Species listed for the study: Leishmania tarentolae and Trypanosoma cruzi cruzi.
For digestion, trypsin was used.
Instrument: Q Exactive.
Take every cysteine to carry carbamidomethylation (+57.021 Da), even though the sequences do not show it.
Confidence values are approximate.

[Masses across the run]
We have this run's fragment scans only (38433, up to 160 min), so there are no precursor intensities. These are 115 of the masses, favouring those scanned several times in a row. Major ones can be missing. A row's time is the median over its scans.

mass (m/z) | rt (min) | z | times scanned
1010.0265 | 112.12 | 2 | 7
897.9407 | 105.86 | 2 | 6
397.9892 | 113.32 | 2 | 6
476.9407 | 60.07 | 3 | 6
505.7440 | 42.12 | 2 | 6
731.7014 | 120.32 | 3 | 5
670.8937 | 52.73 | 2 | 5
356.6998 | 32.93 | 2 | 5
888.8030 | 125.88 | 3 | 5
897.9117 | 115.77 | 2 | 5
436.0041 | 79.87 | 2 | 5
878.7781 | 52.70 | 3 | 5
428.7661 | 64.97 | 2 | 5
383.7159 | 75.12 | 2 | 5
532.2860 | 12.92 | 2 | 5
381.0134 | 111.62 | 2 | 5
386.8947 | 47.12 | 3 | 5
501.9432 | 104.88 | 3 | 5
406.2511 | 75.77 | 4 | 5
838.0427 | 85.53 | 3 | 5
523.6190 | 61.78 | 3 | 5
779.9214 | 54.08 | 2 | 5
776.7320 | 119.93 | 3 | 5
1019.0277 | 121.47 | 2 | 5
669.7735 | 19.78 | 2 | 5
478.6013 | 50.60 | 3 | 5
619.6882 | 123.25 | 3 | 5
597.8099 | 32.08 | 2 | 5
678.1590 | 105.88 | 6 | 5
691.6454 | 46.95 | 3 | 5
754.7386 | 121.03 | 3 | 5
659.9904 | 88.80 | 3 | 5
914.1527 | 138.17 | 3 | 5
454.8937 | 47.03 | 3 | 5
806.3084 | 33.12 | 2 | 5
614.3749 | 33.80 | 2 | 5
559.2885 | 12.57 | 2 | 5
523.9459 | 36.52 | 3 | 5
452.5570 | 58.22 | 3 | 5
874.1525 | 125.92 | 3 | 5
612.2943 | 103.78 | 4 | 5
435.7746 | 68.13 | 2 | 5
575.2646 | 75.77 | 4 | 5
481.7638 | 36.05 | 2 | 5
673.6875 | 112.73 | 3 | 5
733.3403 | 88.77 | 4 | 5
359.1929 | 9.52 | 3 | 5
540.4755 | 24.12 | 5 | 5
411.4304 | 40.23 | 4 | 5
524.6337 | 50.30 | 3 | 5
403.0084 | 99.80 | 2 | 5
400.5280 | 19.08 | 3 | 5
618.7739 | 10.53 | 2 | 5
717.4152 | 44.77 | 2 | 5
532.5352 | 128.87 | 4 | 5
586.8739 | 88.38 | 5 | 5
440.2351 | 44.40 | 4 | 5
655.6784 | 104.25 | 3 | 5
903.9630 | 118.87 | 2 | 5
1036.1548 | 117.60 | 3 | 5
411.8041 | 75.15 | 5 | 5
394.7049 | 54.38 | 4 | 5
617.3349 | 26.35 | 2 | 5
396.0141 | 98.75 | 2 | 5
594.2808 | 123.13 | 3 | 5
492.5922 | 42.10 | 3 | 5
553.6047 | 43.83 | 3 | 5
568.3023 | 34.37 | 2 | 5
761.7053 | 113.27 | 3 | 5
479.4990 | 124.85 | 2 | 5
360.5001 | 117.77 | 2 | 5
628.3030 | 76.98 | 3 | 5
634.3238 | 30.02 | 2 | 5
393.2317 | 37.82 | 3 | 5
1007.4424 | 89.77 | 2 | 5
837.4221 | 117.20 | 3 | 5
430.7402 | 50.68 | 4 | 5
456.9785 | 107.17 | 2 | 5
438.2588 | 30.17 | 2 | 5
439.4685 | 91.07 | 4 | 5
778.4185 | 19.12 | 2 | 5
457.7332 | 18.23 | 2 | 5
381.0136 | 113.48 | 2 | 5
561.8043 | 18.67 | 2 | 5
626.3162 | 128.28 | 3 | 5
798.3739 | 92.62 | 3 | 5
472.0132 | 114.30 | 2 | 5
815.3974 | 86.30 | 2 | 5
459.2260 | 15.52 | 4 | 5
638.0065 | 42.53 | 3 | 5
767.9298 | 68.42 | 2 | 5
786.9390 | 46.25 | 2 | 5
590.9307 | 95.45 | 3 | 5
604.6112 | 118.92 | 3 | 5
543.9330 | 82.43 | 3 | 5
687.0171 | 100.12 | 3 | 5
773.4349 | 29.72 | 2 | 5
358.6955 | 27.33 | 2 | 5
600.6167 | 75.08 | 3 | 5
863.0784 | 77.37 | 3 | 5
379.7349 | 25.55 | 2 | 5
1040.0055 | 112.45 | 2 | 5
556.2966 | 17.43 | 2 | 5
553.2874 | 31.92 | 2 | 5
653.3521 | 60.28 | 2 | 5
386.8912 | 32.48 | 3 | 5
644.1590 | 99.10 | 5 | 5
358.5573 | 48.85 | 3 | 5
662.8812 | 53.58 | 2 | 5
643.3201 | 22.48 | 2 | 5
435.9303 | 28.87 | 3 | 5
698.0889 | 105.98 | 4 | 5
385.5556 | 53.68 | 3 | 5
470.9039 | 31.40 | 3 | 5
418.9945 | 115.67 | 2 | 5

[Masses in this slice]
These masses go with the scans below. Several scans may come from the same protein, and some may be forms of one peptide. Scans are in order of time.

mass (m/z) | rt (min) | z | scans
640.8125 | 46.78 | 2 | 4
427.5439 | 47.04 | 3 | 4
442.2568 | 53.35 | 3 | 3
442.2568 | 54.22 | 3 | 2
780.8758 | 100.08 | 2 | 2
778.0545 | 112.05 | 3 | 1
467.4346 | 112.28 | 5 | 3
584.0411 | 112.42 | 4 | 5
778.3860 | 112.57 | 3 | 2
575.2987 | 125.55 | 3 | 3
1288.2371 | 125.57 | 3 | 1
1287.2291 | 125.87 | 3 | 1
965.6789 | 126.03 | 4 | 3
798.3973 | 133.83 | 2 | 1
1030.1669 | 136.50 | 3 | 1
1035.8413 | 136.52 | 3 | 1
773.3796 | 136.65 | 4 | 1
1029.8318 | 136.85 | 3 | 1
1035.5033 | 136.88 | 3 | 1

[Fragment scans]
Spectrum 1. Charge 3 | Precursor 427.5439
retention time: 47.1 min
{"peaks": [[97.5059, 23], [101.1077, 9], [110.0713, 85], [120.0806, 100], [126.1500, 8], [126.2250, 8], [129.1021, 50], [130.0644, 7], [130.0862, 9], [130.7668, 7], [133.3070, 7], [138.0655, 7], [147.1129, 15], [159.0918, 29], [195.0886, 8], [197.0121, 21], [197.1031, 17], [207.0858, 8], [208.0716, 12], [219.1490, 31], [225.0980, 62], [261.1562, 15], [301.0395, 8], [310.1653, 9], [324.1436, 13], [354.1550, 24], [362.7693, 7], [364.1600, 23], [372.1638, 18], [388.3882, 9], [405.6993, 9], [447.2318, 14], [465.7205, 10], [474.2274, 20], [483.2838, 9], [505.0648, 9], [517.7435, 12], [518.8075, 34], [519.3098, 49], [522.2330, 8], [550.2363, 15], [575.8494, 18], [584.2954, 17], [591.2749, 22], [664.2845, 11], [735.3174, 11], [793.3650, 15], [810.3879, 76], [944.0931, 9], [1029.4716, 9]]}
Peak identities:
m/z 147.11: y1 +K
m/z 261.16: y2 +N
m/z 447.23: y3 +W
m/z 584.30: y4 +H
m/z 810.39: y6 +PE
m/z 405.70: y6^2
m/z 474.23: y7^2 +H
m/z 517.74: y8^2 +S
m/z 591.27: y9^2 +F
m/z 129.10: y1-H2O
m/z 130.09: y1-NH3
m/z 793.37: y6-NH3
m/z 465.72: y7-NH3^2
m/z 219.15: a2
m/z 197.10: internal SH-CO
m/z 207.09: internal SH-H2O
m/z 225.10: internal SH
m/z 324.14: internal HW
m/z 354.16: internal FSH-H2O
m/z 364.16: internal HPE
m/z 372.16: internal FSH
m/z 550.24: internal PEHW
m/z 664.28: internal PEHWN
m/z 101.11: imm. K
m/z 110.07: imm. H
m/z 120.08: imm. F
m/z 159.09: imm. W
Candidate: VFSHPEHWNK
Confidence: 0.99

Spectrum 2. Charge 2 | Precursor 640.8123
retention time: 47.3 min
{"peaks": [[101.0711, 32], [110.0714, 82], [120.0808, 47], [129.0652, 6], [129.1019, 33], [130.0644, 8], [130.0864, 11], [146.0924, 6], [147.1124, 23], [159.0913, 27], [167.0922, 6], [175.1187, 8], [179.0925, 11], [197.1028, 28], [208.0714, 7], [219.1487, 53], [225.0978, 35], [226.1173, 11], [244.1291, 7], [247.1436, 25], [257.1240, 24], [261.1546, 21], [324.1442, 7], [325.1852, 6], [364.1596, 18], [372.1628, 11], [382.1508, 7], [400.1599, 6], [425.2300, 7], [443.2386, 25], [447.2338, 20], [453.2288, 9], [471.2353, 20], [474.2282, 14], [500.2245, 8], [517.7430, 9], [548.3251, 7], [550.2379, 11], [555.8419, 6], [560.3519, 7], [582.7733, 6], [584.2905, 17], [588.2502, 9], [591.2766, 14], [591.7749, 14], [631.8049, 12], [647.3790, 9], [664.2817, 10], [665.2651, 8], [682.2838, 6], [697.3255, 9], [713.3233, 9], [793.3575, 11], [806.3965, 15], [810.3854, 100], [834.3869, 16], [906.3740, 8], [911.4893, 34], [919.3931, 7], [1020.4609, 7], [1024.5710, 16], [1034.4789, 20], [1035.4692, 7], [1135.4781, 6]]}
The same neutral mass as scan 1, at another charge and at about the same time. The peaks in common include that scan's y1, y2, y3, y4, y6, y7^2, y8^2 and y9^2.
Peak identities:
m/z 147.11: y1 +K
m/z 261.15: y2 +N
m/z 447.23: y3 +W
m/z 584.29: y4 +H
m/z 810.39: y6 +PE
m/z 474.23: y7^2 +H
m/z 1034.48: y8 +S
m/z 517.74: y8^2
m/z 591.28: y9^2 +F
m/z 247.14: b2 +VF
m/z 471.24: b4 +SH
m/z 697.33: b6 +PE
m/z 834.39: b7 +H
m/z 1020.46: b8 +W
m/z 129.10: y1-H2O
m/z 130.09: y1-NH3
m/z 244.13: y2-NH3
m/z 793.36: y6-NH3
m/z 453.23: b4-H2O
m/z 219.15: a2
m/z 443.24: a4
m/z 806.40: a7
m/z 631.80: p-H2O^2
m/z 197.10: internal SH-CO
m/z 225.10: internal SH
m/z 324.14: internal HW
m/z 364.16: internal HPE
m/z 372.16: internal FSH
m/z 550.24: internal PEHW
m/z 664.28: internal PEHWN
m/z 110.07: imm. H
m/z 120.08: imm. F
m/z 159.09: imm. W
m/z 591.77: y9^2+i
Candidate: VFSHPEHWNK
Confidence: 0.99

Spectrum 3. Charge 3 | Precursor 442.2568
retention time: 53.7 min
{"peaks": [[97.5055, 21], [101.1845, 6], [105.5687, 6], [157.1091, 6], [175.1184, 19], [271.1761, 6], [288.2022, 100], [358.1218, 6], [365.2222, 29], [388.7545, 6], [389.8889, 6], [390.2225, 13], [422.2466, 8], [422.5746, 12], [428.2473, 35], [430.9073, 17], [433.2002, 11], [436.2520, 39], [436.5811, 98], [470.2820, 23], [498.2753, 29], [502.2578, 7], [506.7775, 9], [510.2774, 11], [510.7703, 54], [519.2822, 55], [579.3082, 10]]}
Peak identities:
m/z 175.12: y1 +R
m/z 288.20: y2 +L
m/z 365.22: y6^2
m/z 506.78: y9^2 +PGE
m/z 390.22: y10^3 +R
m/z 157.11: b2^2 +RR
m/z 519.28: b9^2
m/z 271.18: y2-NH3
m/z 510.28: b9-H2O^2
m/z 510.77: b9-NH3^2
m/z 436.25: p-H2O^3
m/z 436.58: p-NH3^3
Candidate: RRPGEGRIDLR
Confidence: 0.90

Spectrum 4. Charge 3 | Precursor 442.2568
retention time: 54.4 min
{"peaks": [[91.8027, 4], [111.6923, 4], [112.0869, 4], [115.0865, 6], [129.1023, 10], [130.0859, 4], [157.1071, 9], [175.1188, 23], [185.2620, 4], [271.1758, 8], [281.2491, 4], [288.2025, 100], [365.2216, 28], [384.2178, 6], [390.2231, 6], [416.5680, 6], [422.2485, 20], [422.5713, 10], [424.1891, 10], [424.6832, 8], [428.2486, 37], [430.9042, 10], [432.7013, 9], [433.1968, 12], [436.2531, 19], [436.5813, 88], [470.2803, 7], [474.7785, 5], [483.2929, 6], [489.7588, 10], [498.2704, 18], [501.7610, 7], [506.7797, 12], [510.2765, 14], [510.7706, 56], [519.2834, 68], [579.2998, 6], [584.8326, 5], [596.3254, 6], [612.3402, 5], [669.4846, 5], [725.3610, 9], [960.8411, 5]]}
Same precursor as scan 3. Recurring here: that scan's b2^2, b9^2, y1, y2, y6^2, y9^2 and y10^3.
Peak identities:
m/z 175.12: y1 +R
m/z 288.20: y2 +L
m/z 365.22: y6^2
m/z 506.78: y9^2 +PGE
m/z 584.83: y10^2 +R
m/z 390.22: y10^3
m/z 157.11: b2^2 +RR
m/z 596.33: b5 +PGE
m/z 519.28: b9^2
m/z 271.18: y2-NH3
m/z 498.27: y9-NH3^2
m/z 579.30: b5-NH3
m/z 510.28: b9-H2O^2
m/z 510.77: b9-NH3^2
m/z 436.25: p-H2O^3
m/z 436.58: p-NH3^3
m/z 112.09: imm. R-NH3
Candidate: RRPGEGRIDLR
Confidence: 0.99

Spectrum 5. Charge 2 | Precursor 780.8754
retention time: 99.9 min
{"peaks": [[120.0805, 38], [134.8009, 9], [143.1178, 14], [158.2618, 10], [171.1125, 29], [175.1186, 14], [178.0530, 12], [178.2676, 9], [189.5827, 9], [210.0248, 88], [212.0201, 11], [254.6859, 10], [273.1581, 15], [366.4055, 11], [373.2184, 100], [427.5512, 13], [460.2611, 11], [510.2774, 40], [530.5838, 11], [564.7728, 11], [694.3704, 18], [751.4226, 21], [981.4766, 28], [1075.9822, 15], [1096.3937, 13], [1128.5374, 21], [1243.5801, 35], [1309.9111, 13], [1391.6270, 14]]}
Peak identities:
m/z 175.12: y1 +R
m/z 373.22: y3 +PT
m/z 510.28: y4 +H
m/z 751.42: y6 +QL
m/z 981.48: y8 +DD
m/z 1128.54: y9 +F
m/z 564.77: y9^2
m/z 1243.58: y10 +D
m/z 171.11: b2 +VA
m/z 143.12: a2
m/z 120.08: imm. F
Candidate: VAFDFDDQLHPTR
Confidence: 0.99

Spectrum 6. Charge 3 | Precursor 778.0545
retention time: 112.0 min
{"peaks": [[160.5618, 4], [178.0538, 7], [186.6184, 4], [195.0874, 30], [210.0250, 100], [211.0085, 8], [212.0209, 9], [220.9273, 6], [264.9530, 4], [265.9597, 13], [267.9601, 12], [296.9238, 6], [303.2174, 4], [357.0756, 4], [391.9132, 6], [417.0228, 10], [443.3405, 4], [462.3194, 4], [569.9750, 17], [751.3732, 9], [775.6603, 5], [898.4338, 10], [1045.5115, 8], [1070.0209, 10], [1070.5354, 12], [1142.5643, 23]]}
Peak identities:
m/z 303.22: y2 +RK
m/z 751.37: y6
m/z 898.43: y7 +F
m/z 1045.51: y8 +F
m/z 1142.56: y9 +P
m/z 195.09: b2 +GH
Candidate: GHSNGRVPGLNTPFFGEFDRK
Confidence: 0.90

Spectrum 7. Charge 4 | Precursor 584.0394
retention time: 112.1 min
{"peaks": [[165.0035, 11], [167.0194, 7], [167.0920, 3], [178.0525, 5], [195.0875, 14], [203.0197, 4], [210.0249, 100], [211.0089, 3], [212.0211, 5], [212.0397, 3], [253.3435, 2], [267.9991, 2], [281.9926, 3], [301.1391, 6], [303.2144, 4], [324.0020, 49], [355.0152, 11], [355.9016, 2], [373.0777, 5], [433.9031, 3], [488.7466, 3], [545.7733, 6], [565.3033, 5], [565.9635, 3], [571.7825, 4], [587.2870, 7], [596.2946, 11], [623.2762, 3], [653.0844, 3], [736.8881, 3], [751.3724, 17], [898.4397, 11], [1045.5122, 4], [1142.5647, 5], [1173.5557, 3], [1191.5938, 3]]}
Relative to scan 6, this peptide measures about 0.99 Da heavier. Recurring here: that scan's b2, y2, y6, y7, y8 and y9.
Peak identities:
m/z 303.21: y2 +RK
m/z 565.30: y4 +FD
m/z 751.37: y6 +GE
m/z 898.44: y7 +F
m/z 1045.51: y8 +F
m/z 1142.56: y9 +P
m/z 571.78: y9^2
m/z 195.09: b2 +GH
m/z 488.75: b10^2
m/z 545.77: b11^2 +N
m/z 1191.59: b12 +T
m/z 596.29: b12^2
m/z 1173.56: b12-H2O
m/z 587.29: b12-H2O^2
m/z 167.09: a2
Candidate: GHSN(deam)GRVPGLNTPFFGEFDRK
Confidence: 0.75

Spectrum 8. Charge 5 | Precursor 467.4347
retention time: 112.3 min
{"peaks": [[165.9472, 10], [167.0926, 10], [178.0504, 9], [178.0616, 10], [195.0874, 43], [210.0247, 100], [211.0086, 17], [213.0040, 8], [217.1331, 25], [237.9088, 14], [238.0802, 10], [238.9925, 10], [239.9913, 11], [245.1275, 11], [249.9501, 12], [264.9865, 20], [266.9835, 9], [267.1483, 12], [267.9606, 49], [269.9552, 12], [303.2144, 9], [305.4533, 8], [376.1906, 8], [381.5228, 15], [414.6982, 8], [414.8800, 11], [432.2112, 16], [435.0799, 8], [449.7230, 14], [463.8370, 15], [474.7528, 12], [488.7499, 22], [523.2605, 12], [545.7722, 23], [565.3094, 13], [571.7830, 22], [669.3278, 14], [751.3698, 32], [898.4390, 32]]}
Compared with scan 6, the neutral mass is about 1.00 Da heavier. The peaks in common include scan 6's b2, y2, y6 and y7.
Peak identities:
m/z 303.21: y2 +RK
m/z 565.31: y4 +FD
m/z 751.37: y6 +GE
m/z 376.19: y6^2
m/z 898.44: y7 +F
m/z 449.72: y7^2
m/z 523.26: y8^2 +F
m/z 571.78: y9^2 +P
m/z 381.52: y9^3
m/z 195.09: b2 +GH
m/z 432.21: b9^2
m/z 488.75: b10^2 +L
m/z 545.77: b11^2 +N
m/z 167.09: a2
m/z 463.84: p-H2O^5
m/z 217.13: internal PF-CO
m/z 245.13: internal PF
Candidate: GHSN(deam)GRVPGLNTPFFGEFDRK
Confidence: 0.90

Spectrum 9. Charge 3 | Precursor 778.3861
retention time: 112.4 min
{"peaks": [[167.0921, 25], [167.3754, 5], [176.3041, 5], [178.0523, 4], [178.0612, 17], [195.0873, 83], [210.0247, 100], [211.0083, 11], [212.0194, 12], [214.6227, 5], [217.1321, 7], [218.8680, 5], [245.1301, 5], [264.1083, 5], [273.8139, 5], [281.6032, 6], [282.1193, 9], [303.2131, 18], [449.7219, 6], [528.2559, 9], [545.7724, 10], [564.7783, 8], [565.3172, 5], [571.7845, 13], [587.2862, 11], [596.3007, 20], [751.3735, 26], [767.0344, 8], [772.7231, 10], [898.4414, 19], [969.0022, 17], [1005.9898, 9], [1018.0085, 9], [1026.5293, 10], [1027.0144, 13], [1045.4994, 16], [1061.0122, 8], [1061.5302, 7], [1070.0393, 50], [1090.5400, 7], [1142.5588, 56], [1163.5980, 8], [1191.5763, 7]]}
The same neutral mass as scan 8, at another charge and at about the same time. The peaks in common include that scan's b2, b11^2, y2, y4, y6, y7, y7^2 and y9^2.
Peak identities:
m/z 303.21: y2 +RK
m/z 565.32: y4 +FD
m/z 751.37: y6 +GE
m/z 898.44: y7 +F
m/z 449.72: y7^2
m/z 1045.50: y8 +F
m/z 1142.56: y9 +P
m/z 571.78: y9^2
m/z 969.00: y17^2
m/z 1026.53: y18^2 +N(deam)
m/z 1070.04: y19^2 +S
m/z 195.09: b2 +GH
m/z 282.12: b3 +S
m/z 1090.54: b11
m/z 545.77: b11^2
m/z 1191.58: b12 +T
m/z 596.30: b12^2
m/z 1018.01: y18-NH3^2
m/z 1061.01: y19-H2O^2
m/z 1061.53: y19-NH3^2
m/z 264.11: b3-H2O
m/z 587.29: b12-H2O^2
m/z 167.09: a2
m/z 1163.60: a12
m/z 217.13: internal PF-CO
m/z 245.13: internal PF
Candidate: GHSN(deam)GRVPGLNTPFFGEFDRK
Confidence: 0.98

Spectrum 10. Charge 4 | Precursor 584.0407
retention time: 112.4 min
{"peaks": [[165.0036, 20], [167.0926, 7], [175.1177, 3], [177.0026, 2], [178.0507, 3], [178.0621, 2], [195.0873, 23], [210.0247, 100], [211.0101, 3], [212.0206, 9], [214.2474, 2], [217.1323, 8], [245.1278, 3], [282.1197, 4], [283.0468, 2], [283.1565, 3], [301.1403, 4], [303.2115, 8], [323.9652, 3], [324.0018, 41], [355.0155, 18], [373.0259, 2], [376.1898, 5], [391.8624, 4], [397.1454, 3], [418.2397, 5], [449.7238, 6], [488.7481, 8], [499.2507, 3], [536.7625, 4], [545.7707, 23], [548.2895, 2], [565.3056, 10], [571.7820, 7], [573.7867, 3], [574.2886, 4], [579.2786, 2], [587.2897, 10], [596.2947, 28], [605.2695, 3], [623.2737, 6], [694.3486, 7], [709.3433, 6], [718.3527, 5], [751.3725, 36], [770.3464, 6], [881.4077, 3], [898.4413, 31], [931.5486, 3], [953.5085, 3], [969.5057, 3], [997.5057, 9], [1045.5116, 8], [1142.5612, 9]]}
Same neutral mass as scan 9, in a different charge state and at about the same time. The peaks in common include that scan's y2, y4, y6, y7, y7^2, y8, y9 and y9^2.
Peak identities:
m/z 303.21: y2 +RK
m/z 418.24: y3 +D
m/z 565.31: y4 +F
m/z 283.16: y4^2
m/z 694.35: y5 +E
m/z 751.37: y6 +G
m/z 376.19: y6^2
m/z 898.44: y7 +F
m/z 449.72: y7^2
m/z 1045.51: y8 +F
m/z 1142.56: y9 +P
m/z 571.78: y9^2
m/z 195.09: b2 +GH
m/z 282.12: b3 +S
m/z 397.15: b4 +N(deam)
m/z 709.34: b7 +GRV
m/z 488.75: b10^2 +PGL
m/z 545.77: b11^2 +N
m/z 596.29: b12^2 +T
m/z 718.35: b14^2 +PF
m/z 548.29: y4-NH3
m/z 881.41: y7-NH3
m/z 536.76: b11-H2O^2
m/z 587.29: b12-H2O^2
m/z 167.09: a2
m/z 217.13: internal PF-CO
m/z 245.13: internal PF
Candidate: GHSN(deam)GRVPGLNTPFFGEFDRK
Confidence: 0.90

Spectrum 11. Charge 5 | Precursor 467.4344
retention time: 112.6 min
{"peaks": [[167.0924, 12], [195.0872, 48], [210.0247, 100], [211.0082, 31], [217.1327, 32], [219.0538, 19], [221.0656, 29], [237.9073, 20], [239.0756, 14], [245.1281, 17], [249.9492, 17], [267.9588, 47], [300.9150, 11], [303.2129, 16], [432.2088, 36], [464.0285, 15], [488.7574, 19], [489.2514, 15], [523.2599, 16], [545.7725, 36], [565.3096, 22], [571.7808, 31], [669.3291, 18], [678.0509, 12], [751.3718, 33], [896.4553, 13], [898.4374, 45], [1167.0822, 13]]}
Same neutral mass as scan 9, at another charge and at about the same time. Recurring here: that scan's b2, b11^2, y2, y4, y6, y7 and y9^2.
Peak identities:
m/z 303.21: y2 +RK
m/z 565.31: y4 +FD
m/z 751.37: y6 +GE
m/z 898.44: y7 +F
m/z 523.26: y8^2 +F
m/z 571.78: y9^2 +P
m/z 195.09: b2 +GH
m/z 432.21: b9^2
m/z 488.76: b10^2 +L
m/z 545.77: b11^2 +N
m/z 167.09: a2
m/z 464.03: p-NH3^5
m/z 217.13: internal PF-CO
m/z 245.13: internal PF
Candidate: GHSN(deam)GRVPGLNTPFFGEFDRK
Confidence: 0.90

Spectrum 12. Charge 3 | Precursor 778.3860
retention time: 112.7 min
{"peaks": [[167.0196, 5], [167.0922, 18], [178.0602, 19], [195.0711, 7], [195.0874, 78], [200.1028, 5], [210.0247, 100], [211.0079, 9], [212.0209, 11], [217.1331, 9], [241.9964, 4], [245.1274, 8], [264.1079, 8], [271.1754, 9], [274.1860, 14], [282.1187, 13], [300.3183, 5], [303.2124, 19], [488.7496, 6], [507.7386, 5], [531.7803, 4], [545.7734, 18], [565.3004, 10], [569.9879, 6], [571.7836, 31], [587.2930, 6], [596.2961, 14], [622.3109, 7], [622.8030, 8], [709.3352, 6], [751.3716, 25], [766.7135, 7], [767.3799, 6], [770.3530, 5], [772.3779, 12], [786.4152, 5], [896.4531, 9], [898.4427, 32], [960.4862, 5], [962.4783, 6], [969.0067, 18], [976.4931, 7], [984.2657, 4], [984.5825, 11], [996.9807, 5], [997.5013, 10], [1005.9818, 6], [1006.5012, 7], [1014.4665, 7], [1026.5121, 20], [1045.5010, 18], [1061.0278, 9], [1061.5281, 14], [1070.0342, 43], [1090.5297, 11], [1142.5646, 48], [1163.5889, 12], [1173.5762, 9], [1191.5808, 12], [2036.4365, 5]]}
Same precursor as scan 9 and at about the same time. The peaks in common include that scan's y6, y7, y8, y9, y9^2, y17^2, y18^2 and y19^2.
Peak identities:
m/z 303.21: y2 +RK
m/z 565.30: y4 +FD
m/z 751.37: y6 +GE
m/z 898.44: y7 +F
m/z 1045.50: y8 +F
m/z 1142.56: y9 +P
m/z 571.78: y9^2
m/z 622.31: y10^2 +T
m/z 969.01: y17^2
m/z 1026.51: y18^2 +N(deam)
m/z 1070.03: y19^2 +S
m/z 195.09: b2 +GH
m/z 282.12: b3 +S
m/z 709.34: b7
m/z 976.49: b10 +PGL
m/z 488.75: b10^2
m/z 1090.53: b11 +N
m/z 545.77: b11^2
m/z 1191.58: b12 +T
m/z 596.30: b12^2
m/z 960.49: y17-NH3^2
m/z 1061.03: y19-H2O^2
m/z 1061.53: y19-NH3^2
m/z 264.11: b3-H2O
m/z 1173.58: b12-H2O
m/z 587.29: b12-H2O^2
m/z 167.09: a2
m/z 1163.59: a12
m/z 772.38: p-H2O^3
m/z 217.13: internal PF-CO
m/z 245.13: internal PF
Candidate: GHSN(deam)GRVPGLNTPFFGEFDRK
Confidence: 0.99

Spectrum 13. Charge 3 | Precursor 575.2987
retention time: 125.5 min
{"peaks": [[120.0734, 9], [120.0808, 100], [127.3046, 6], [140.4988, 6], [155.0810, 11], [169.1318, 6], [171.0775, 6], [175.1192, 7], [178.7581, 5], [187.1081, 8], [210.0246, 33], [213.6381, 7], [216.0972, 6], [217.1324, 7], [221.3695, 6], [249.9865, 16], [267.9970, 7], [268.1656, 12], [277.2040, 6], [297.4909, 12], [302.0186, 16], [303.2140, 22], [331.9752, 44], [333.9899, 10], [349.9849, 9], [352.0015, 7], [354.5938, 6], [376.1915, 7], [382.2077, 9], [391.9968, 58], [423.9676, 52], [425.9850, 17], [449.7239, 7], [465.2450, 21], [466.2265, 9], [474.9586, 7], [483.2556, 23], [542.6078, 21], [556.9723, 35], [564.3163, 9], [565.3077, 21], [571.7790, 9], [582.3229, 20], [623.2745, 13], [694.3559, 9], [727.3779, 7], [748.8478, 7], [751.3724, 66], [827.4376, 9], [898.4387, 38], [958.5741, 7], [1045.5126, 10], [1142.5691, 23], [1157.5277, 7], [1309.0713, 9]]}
Against scan 6, the neutral mass is about 608.27 Da lighter. Shared peaks include that scan's y2, y6, y7, y8 and y9.
Peak identities:
m/z 303.21: y2 +RK
m/z 565.31: y4 +FD
m/z 694.36: y5 +E
m/z 751.37: y6 +G
m/z 376.19: y6^2
m/z 898.44: y7 +F
m/z 449.72: y7^2
m/z 1045.51: y8 +F
m/z 1142.57: y9 +P
m/z 571.78: y9^2
m/z 582.32: b6
m/z 564.32: b6-H2O
m/z 169.13: a2
m/z 268.17: internal PGL
m/z 382.21: internal PGLN
m/z 483.26: internal PGLNT
m/z 120.08: imm. F
Candidate: VPGLNTPFFGEFDRK
Confidence: 0.99

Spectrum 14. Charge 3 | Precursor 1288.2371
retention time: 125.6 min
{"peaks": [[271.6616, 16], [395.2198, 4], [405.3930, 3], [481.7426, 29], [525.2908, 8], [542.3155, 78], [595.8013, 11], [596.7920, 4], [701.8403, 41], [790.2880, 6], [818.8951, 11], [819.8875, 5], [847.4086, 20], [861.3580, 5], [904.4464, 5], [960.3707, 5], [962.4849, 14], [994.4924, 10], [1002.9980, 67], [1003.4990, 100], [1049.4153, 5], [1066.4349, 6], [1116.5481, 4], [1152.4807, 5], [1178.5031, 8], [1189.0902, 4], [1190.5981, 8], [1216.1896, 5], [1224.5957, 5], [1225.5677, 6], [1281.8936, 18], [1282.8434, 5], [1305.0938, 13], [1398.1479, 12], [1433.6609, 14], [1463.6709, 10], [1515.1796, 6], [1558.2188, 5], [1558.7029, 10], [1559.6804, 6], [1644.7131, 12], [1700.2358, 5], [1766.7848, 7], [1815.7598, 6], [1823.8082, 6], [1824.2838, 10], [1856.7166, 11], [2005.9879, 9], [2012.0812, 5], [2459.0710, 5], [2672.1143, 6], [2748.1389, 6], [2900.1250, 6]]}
Peak identities:
m/z 542.32: y4
m/z 271.66: y4^2
m/z 962.48: y8
m/z 481.74: y8^2
m/z 1190.60: y10 +LD
m/z 595.80: y10^2
m/z 701.84: y12^2 +PD
m/z 818.90: y14^2 +PH
m/z 847.41: y15^2 +G
m/z 1003.00: y18^2 +PTL
m/z 1305.09: y23^2
m/z 1398.15: y24^2 +W
m/z 1433.66: y25^2 +A
m/z 1515.18: y26^2 +Y
m/z 1558.70: y27^2 +S
m/z 1644.71: y29^2 +GD
m/z 1823.81: y32^2 +DNE
m/z 1216.19: y32^3
m/z 1066.43: b10
m/z 1856.72: b16
m/z 525.29: y4-NH3
m/z 994.49: y18-NH3^2
m/z 1700.24: y30-H2O^2
m/z 1049.42: b10-NH3
m/z 1281.89: p-NH3^3
m/z 1003.50: y18^2+i
Candidate: TLDNEGDSYAWCAEQ(deam)DPTLGPHPDLDASFDPNRR via the M+2 peak
Confidence: 0.90

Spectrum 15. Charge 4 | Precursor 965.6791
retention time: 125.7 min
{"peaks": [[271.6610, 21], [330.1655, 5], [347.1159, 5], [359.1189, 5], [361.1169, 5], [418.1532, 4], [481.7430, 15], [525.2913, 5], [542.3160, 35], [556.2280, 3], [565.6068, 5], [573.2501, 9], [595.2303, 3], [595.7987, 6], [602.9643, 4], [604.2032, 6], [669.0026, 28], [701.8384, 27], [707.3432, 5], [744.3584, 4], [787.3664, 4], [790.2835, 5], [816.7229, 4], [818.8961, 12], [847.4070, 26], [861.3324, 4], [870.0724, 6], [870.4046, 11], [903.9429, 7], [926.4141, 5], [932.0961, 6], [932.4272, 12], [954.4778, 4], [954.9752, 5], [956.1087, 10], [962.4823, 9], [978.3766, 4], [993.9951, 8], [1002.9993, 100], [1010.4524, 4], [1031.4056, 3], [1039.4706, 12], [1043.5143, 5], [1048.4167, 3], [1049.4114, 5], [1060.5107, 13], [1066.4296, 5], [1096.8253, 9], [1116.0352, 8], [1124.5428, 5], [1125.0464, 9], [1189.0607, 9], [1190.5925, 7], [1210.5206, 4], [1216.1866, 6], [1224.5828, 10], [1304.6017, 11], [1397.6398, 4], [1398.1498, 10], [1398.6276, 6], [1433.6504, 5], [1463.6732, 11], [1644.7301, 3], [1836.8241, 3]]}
Peak identities:
m/z 542.32: y4
m/z 271.66: y4^2
m/z 962.48: y8
m/z 481.74: y8^2
m/z 1190.59: y10 +LD
m/z 595.80: y10^2
m/z 701.84: y12^2 +PD
m/z 818.90: y14^2 +PH
m/z 847.41: y15^2 +G
m/z 903.94: y16^2 +L
m/z 602.96: y16^3
m/z 954.48: y17^2 +T
m/z 1003.00: y18^2 +P
m/z 669.00: y18^3
m/z 1060.51: y19^2 +D
m/z 707.34: y19^3
m/z 1124.54: y20^2 +Q
m/z 1189.06: y21^2 +E
m/z 1224.58: y22^2 +A
m/z 816.72: y22^3
m/z 1304.60: y23^2 +C
m/z 870.07: y23^3
m/z 1397.64: y24^2 +W
m/z 932.10: y24^3
m/z 330.17: b3 +TLD
m/z 573.25: b5 +NE
m/z 1066.43: b10
m/z 525.29: y4-NH3
m/z 994.00: y18-H2O^2
m/z 1116.04: y20-NH3^2
m/z 556.23: b5-NH3
m/z 978.38: b9-NH3
m/z 1048.42: b10-H2O
m/z 1049.41: b10-NH3
m/z 347.12: internal WC
m/z 359.12: internal DNE
m/z 361.12: internal CAE
m/z 418.15: internal AWC
m/z 870.40: y23^3+i
m/z 932.43: y24^3+i
m/z 954.98: y17^2+i
m/z 1125.05: y20^2+i
m/z 1398.15: y24^2+i
Candidate: TLDNEGDSYAWCAEQDPTLGPHPDLDASFDPNRR
Confidence: 0.99

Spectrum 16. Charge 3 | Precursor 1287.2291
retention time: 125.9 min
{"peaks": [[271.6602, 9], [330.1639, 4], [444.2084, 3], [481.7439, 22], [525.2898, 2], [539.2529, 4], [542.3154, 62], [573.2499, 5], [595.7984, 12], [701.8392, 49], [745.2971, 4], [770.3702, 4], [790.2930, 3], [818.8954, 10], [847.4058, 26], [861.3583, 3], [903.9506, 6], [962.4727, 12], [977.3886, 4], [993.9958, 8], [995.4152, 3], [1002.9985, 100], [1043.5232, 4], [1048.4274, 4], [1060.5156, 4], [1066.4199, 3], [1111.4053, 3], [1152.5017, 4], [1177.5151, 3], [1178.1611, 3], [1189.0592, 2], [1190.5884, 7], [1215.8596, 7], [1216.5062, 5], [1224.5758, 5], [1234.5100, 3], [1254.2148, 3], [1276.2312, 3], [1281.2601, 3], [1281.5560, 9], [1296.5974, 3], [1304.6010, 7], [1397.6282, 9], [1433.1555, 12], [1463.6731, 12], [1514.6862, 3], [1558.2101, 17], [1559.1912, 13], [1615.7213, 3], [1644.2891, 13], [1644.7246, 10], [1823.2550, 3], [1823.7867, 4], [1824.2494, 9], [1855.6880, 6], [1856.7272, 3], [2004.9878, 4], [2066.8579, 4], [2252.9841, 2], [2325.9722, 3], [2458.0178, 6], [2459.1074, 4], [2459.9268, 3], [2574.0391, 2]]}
The same neutral mass as scan 15, at another charge and at about the same time. The peaks in common include that scan's y15^2, y16^2, y18^2, y19^2, y21^2, y22^2, y23^2 and y24^2.
Peak identities:
m/z 542.32: y4
m/z 271.66: y4^2
m/z 962.47: y8
m/z 481.74: y8^2
m/z 539.25: y9^2 +D
m/z 1190.59: y10 +L
m/z 595.80: y10^2
m/z 701.84: y12^2 +PD
m/z 770.37: y13^2 +H
m/z 818.90: y14^2 +P
m/z 847.41: y15^2 +G
m/z 903.95: y16^2 +L
m/z 2004.99: y18 +PT
m/z 1003.00: y18^2
m/z 1060.52: y19^2 +D
m/z 1189.06: y21^2 +EQ
m/z 1224.58: y22^2 +A
m/z 1304.60: y23^2 +C
m/z 1397.63: y24^2 +W
m/z 1433.16: y25^2 +A
m/z 1514.69: y26^2 +Y
m/z 1558.21: y27^2 +S
m/z 1615.72: y28^2 +D
m/z 1177.52: y31^3 +NEG
m/z 1823.26: y32^2 +D
m/z 1215.86: y32^3
m/z 330.16: b3 +TLD
m/z 444.21: b4 +N
m/z 573.25: b5 +E
m/z 745.30: b7 +GD
m/z 1066.42: b10 +SYA
m/z 1855.69: b16
m/z 2458.02: b22
m/z 525.29: y4-NH3
m/z 994.00: y18-H2O^2
m/z 977.39: b9-H2O
m/z 1048.43: b10-H2O
m/z 1234.51: b11-H2O
m/z 1281.56: p-NH3^3
Candidate: TLDNEGDSYAWCAEQDPTLGPHPDLDASFDPNRR
Confidence: 0.99

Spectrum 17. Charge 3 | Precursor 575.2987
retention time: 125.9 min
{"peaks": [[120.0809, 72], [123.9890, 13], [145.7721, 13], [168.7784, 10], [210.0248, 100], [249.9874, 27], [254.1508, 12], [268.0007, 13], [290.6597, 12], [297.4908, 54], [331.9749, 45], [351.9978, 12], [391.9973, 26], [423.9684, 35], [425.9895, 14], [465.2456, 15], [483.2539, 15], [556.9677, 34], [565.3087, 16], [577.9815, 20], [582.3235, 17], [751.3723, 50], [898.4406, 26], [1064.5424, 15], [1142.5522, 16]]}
Same precursor as scan 13 and at about the same time. The peaks in common include scan 13's b6, y4, y6, y7 and y9.
Peak identities:
m/z 565.31: y4
m/z 751.37: y6 +GE
m/z 898.44: y7 +F
m/z 1142.55: y9 +PF
m/z 254.15: b3 +VPG
m/z 582.32: b6 +LNT
m/z 483.25: internal PGLNT
m/z 120.08: imm. F
Candidate: VPGLNTPFFGEFDRK
Confidence: 0.90

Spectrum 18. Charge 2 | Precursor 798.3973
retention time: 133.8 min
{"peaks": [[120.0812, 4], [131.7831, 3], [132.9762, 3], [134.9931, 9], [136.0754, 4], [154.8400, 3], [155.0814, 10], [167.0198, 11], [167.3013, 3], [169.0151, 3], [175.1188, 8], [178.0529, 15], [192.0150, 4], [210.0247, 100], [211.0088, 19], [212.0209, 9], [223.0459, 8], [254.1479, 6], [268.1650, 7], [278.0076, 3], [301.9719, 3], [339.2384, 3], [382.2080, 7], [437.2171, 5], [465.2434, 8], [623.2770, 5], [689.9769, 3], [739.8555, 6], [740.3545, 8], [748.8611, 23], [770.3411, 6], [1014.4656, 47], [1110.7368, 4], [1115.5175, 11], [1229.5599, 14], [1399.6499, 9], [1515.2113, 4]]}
Relative to scan 13, the neutral mass is about 128.09 Da lighter. Moved by the same mass: that scan's y2 to 175.12 (y1 here), y4 to 437.22 (y3 here), y6 to 623.28 (y5 here), y7 to 770.34 (y6 here), y9 to 1014.47 (y8 here).
Peak identities:
m/z 175.12: y1 +R
m/z 437.22: y3 +FD
m/z 623.28: y5 +GE
m/z 770.34: y6 +F
m/z 1014.47: y8 +PF
m/z 1115.52: y9 +T
m/z 1229.56: y10 +N
m/z 1399.65: y12 +GL
m/z 748.86: y13^2 +P
m/z 254.15: b3 +VPG
m/z 739.86: y13-H2O^2
m/z 740.35: y13-NH3^2
m/z 268.17: internal PGL
m/z 382.21: internal PGLN
m/z 120.08: imm. F
Candidate: VPGLNTPFFGEFDR
Confidence: 0.99

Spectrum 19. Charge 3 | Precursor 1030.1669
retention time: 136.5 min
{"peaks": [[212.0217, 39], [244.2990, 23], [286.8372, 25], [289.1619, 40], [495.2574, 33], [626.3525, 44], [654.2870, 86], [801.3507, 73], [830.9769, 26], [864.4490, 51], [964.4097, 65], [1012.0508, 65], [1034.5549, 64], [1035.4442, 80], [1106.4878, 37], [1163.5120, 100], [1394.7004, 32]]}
Peak identities:
m/z 289.16: y2 +NR
m/z 654.29: y5 +SYD
m/z 801.35: y6 +F
m/z 964.41: y7 +Y
m/z 1035.44: y8 +A
m/z 1106.49: y9 +A
m/z 1163.51: y10 +G
m/z 626.35: internal PSQSLL
Candidate: VLPSQSLLGPLMEQSDTQGAAYFSYDNR via the M+1 peak
Confidence: 0.90

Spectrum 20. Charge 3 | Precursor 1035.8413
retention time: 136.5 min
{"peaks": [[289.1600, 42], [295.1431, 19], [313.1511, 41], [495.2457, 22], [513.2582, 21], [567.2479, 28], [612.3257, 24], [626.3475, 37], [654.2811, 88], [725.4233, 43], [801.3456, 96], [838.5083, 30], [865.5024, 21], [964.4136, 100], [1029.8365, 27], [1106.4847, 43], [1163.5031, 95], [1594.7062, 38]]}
Peak identities:
m/z 289.16: y2 +NR
m/z 567.25: y4 +YD
m/z 654.28: y5 +S
m/z 801.35: y6 +F
m/z 964.41: y7 +Y
m/z 1106.48: y9 +AA
m/z 1163.50: y10 +G
m/z 612.33: b6
m/z 725.42: b7 +L
m/z 838.51: b8 +L
m/z 313.15: internal PSQ
m/z 626.35: internal PSQSLL
Candidate: VLPSQSLLGPLM(ox)EQSDTQGAAYFSYDNR via the M+2 peak
Confidence: 0.85

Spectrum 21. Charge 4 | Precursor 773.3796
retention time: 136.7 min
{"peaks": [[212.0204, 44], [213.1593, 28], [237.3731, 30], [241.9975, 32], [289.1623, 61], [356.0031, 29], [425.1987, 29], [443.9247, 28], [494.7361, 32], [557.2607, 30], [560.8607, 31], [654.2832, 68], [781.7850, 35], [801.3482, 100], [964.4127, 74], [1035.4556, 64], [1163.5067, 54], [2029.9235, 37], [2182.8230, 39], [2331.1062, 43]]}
Peak identities:
m/z 289.16: y2 +NR
m/z 654.28: y5 +SYD
m/z 801.35: y6 +F
m/z 964.41: y7 +Y
m/z 1035.46: y8 +A
m/z 1163.51: y10 +GA
m/z 213.16: b2 +VL
Candidate: VLPSQSLLGPLMEQSDTQGAAYFSYDNR via the M+3 peak
Confidence: 0.90

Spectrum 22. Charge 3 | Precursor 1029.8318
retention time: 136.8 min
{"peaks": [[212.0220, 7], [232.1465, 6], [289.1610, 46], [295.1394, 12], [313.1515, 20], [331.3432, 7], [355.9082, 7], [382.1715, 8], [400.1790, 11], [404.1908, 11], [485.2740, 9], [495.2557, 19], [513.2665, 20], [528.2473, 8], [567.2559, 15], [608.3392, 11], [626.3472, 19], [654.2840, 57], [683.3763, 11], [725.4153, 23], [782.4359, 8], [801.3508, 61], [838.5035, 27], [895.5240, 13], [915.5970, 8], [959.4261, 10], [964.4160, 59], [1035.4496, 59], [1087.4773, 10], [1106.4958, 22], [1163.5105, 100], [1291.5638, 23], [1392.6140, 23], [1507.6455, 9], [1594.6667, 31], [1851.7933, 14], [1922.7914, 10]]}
Peak identities:
m/z 289.16: y2 +NR
m/z 404.19: y3 +D
m/z 567.26: y4 +Y
m/z 654.28: y5 +S
m/z 801.35: y6 +F
m/z 964.42: y7 +Y
m/z 1035.45: y8 +A
m/z 1106.50: y9 +A
m/z 1163.51: y10 +G
m/z 1291.56: y11 +Q
m/z 1392.61: y12 +T
m/z 1507.65: y13 +D
m/z 1594.67: y14 +S
m/z 1851.79: y16 +EQ
m/z 725.42: b7
m/z 838.50: b8 +L
m/z 895.52: b9 +G
m/z 295.14: internal PSQ-H2O
m/z 313.15: internal PSQ
m/z 400.18: internal PSQS
m/z 513.27: internal PSQSL
m/z 626.35: internal PSQSLL
Candidate: VLPSQSLLGPLMEQSDTQGAAYFSYDNR
Confidence: 0.99

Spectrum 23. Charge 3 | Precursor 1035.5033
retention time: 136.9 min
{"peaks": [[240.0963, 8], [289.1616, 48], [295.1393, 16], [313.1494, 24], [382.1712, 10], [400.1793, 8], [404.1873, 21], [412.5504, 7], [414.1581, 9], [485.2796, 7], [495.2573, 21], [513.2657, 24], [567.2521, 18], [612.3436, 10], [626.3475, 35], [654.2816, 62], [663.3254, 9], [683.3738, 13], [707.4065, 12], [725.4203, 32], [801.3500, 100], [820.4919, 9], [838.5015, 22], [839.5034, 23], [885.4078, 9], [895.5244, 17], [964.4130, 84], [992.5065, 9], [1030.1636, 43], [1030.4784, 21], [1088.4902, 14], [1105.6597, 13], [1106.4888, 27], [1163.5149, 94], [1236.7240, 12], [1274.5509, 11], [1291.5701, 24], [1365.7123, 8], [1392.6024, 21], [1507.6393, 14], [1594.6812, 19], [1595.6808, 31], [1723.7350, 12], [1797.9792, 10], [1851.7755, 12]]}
Peak identities:
m/z 289.16: y2 +NR
m/z 404.19: y3 +D
m/z 567.25: y4 +Y
m/z 654.28: y5 +S
m/z 801.35: y6 +F
m/z 964.41: y7 +Y
m/z 1106.49: y9 +AA
m/z 1163.51: y10 +G
m/z 1291.57: y11 +Q
m/z 1392.60: y12 +T
m/z 1507.64: y13 +D
m/z 1594.68: y14 +S
m/z 1851.78: y16 +EQ
m/z 725.42: b7
m/z 838.50: b8 +L
m/z 895.52: b9 +G
m/z 1105.66: b11 +PL
m/z 1088.49: y9-H2O
m/z 1274.55: y11-NH3
m/z 707.41: b7-H2O
m/z 820.49: b8-H2O
m/z 295.14: internal PSQ-H2O
m/z 313.15: internal PSQ
m/z 400.18: internal PSQS
m/z 513.27: internal PSQSL
m/z 626.35: internal PSQSLL
m/z 839.50: b8+i
m/z 1595.68: y14+i
Candidate: VLPSQSLLGPLM(ox)EQSDTQGAAYFSYDNR via the M+1 peak
Confidence: 0.90

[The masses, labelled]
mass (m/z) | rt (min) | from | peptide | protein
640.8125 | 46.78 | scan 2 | VFSHPEHWNK | Enoyl-CoA hydratase/isomerase domain-containing protein (A0A2V2WJM7)
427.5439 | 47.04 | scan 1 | VFSHPEHWNK | Enoyl-CoA hydratase/isomerase domain-containing protein (A0A2V2WJM7)
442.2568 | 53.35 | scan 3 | RRPGEGRIDLR | Enoyl-CoA hydratase/isomerase domain-containing protein (A0A2V2WJM7)
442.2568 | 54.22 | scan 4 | RRPGEGRIDLR | Enoyl-CoA hydratase/isomerase domain-containing protein (A0A2V2WJM7)
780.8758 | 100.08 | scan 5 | VAFDFDDQLHPTR | Enoyl-CoA hydratase/isomerase domain-containing protein (A0A2V2WJM7)
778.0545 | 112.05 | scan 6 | GHSNGRVPGLNTPFFGEFDRK | Enoyl-CoA hydratase/isomerase domain-containing protein (A0A2V2WJM7)
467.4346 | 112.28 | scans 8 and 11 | GHSN(deam)GRVPGLNTPFFGEFDRK | Enoyl-CoA hydratase/isomerase domain-containing protein (A0A2V2WJM7)
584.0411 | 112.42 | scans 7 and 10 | GHSN(deam)GRVPGLNTPFFGEFDRK | Enoyl-CoA hydratase/isomerase domain-containing protein (A0A2V2WJM7)
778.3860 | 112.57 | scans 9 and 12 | GHSN(deam)GRVPGLNTPFFGEFDRK | Enoyl-CoA hydratase/isomerase domain-containing protein (A0A2V2WJM7)
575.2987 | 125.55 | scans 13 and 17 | VPGLNTPFFGEFDRK | Enoyl-CoA hydratase/isomerase domain-containing protein (A0A2V2WJM7)
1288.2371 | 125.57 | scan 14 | TLDNEGDSYAWCAEQ(deam)DPTLGPHPDLDASFDPNRR via the M+2 peak | Enoyl-CoA hydratase/isomerase domain-containing protein (A0A2V2WJM7)
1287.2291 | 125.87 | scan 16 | TLDNEGDSYAWCAEQDPTLGPHPDLDASFDPNRR | Enoyl-CoA hydratase/isomerase domain-containing protein (A0A2V2WJM7)
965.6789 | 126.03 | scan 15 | TLDNEGDSYAWCAEQDPTLGPHPDLDASFDPNRR | Enoyl-CoA hydratase/isomerase domain-containing protein (A0A2V2WJM7)
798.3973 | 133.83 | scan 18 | VPGLNTPFFGEFDR | Enoyl-CoA hydratase/isomerase domain-containing protein (A0A2V2WJM7)
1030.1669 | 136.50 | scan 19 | VLPSQSLLGPLMEQSDTQGAAYFSYDNR via the M+1 peak | Enoyl-CoA hydratase/isomerase domain-containing protein (A0A2V2WJM7)
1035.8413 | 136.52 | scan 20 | VLPSQSLLGPLM(ox)EQSDTQGAAYFSYDNR via the M+2 peak | Enoyl-CoA hydratase/isomerase domain-containing protein (A0A2V2WJM7)
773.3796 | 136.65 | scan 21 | VLPSQSLLGPLMEQSDTQGAAYFSYDNR via the M+3 peak | Enoyl-CoA hydratase/isomerase domain-containing protein (A0A2V2WJM7)
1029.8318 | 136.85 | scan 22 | VLPSQSLLGPLMEQSDTQGAAYFSYDNR | Enoyl-CoA hydratase/isomerase domain-containing protein (A0A2V2WJM7)
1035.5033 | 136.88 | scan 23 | VLPSQSLLGPLM(ox)EQSDTQGAAYFSYDNR via the M+1 peak | Enoyl-CoA hydratase/isomerase domain-containing protein (A0A2V2WJM7)

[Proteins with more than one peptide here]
- Scans 1, 2, 3, 4, 5, 6, 8, 9, 10, 11, 12, 13, 14, 15, 16, 17, 18, 19, 20, 21, 22 and 23: 8 peptides of Enoyl-CoA hydratase/isomerase domain-containing protein (C3747_85g224, A0A2V2WJM7, Trypanosoma cruzi). These scans cover residues 100-156 and 161-220 of its 1181 residues. Scan 7 may belong here too.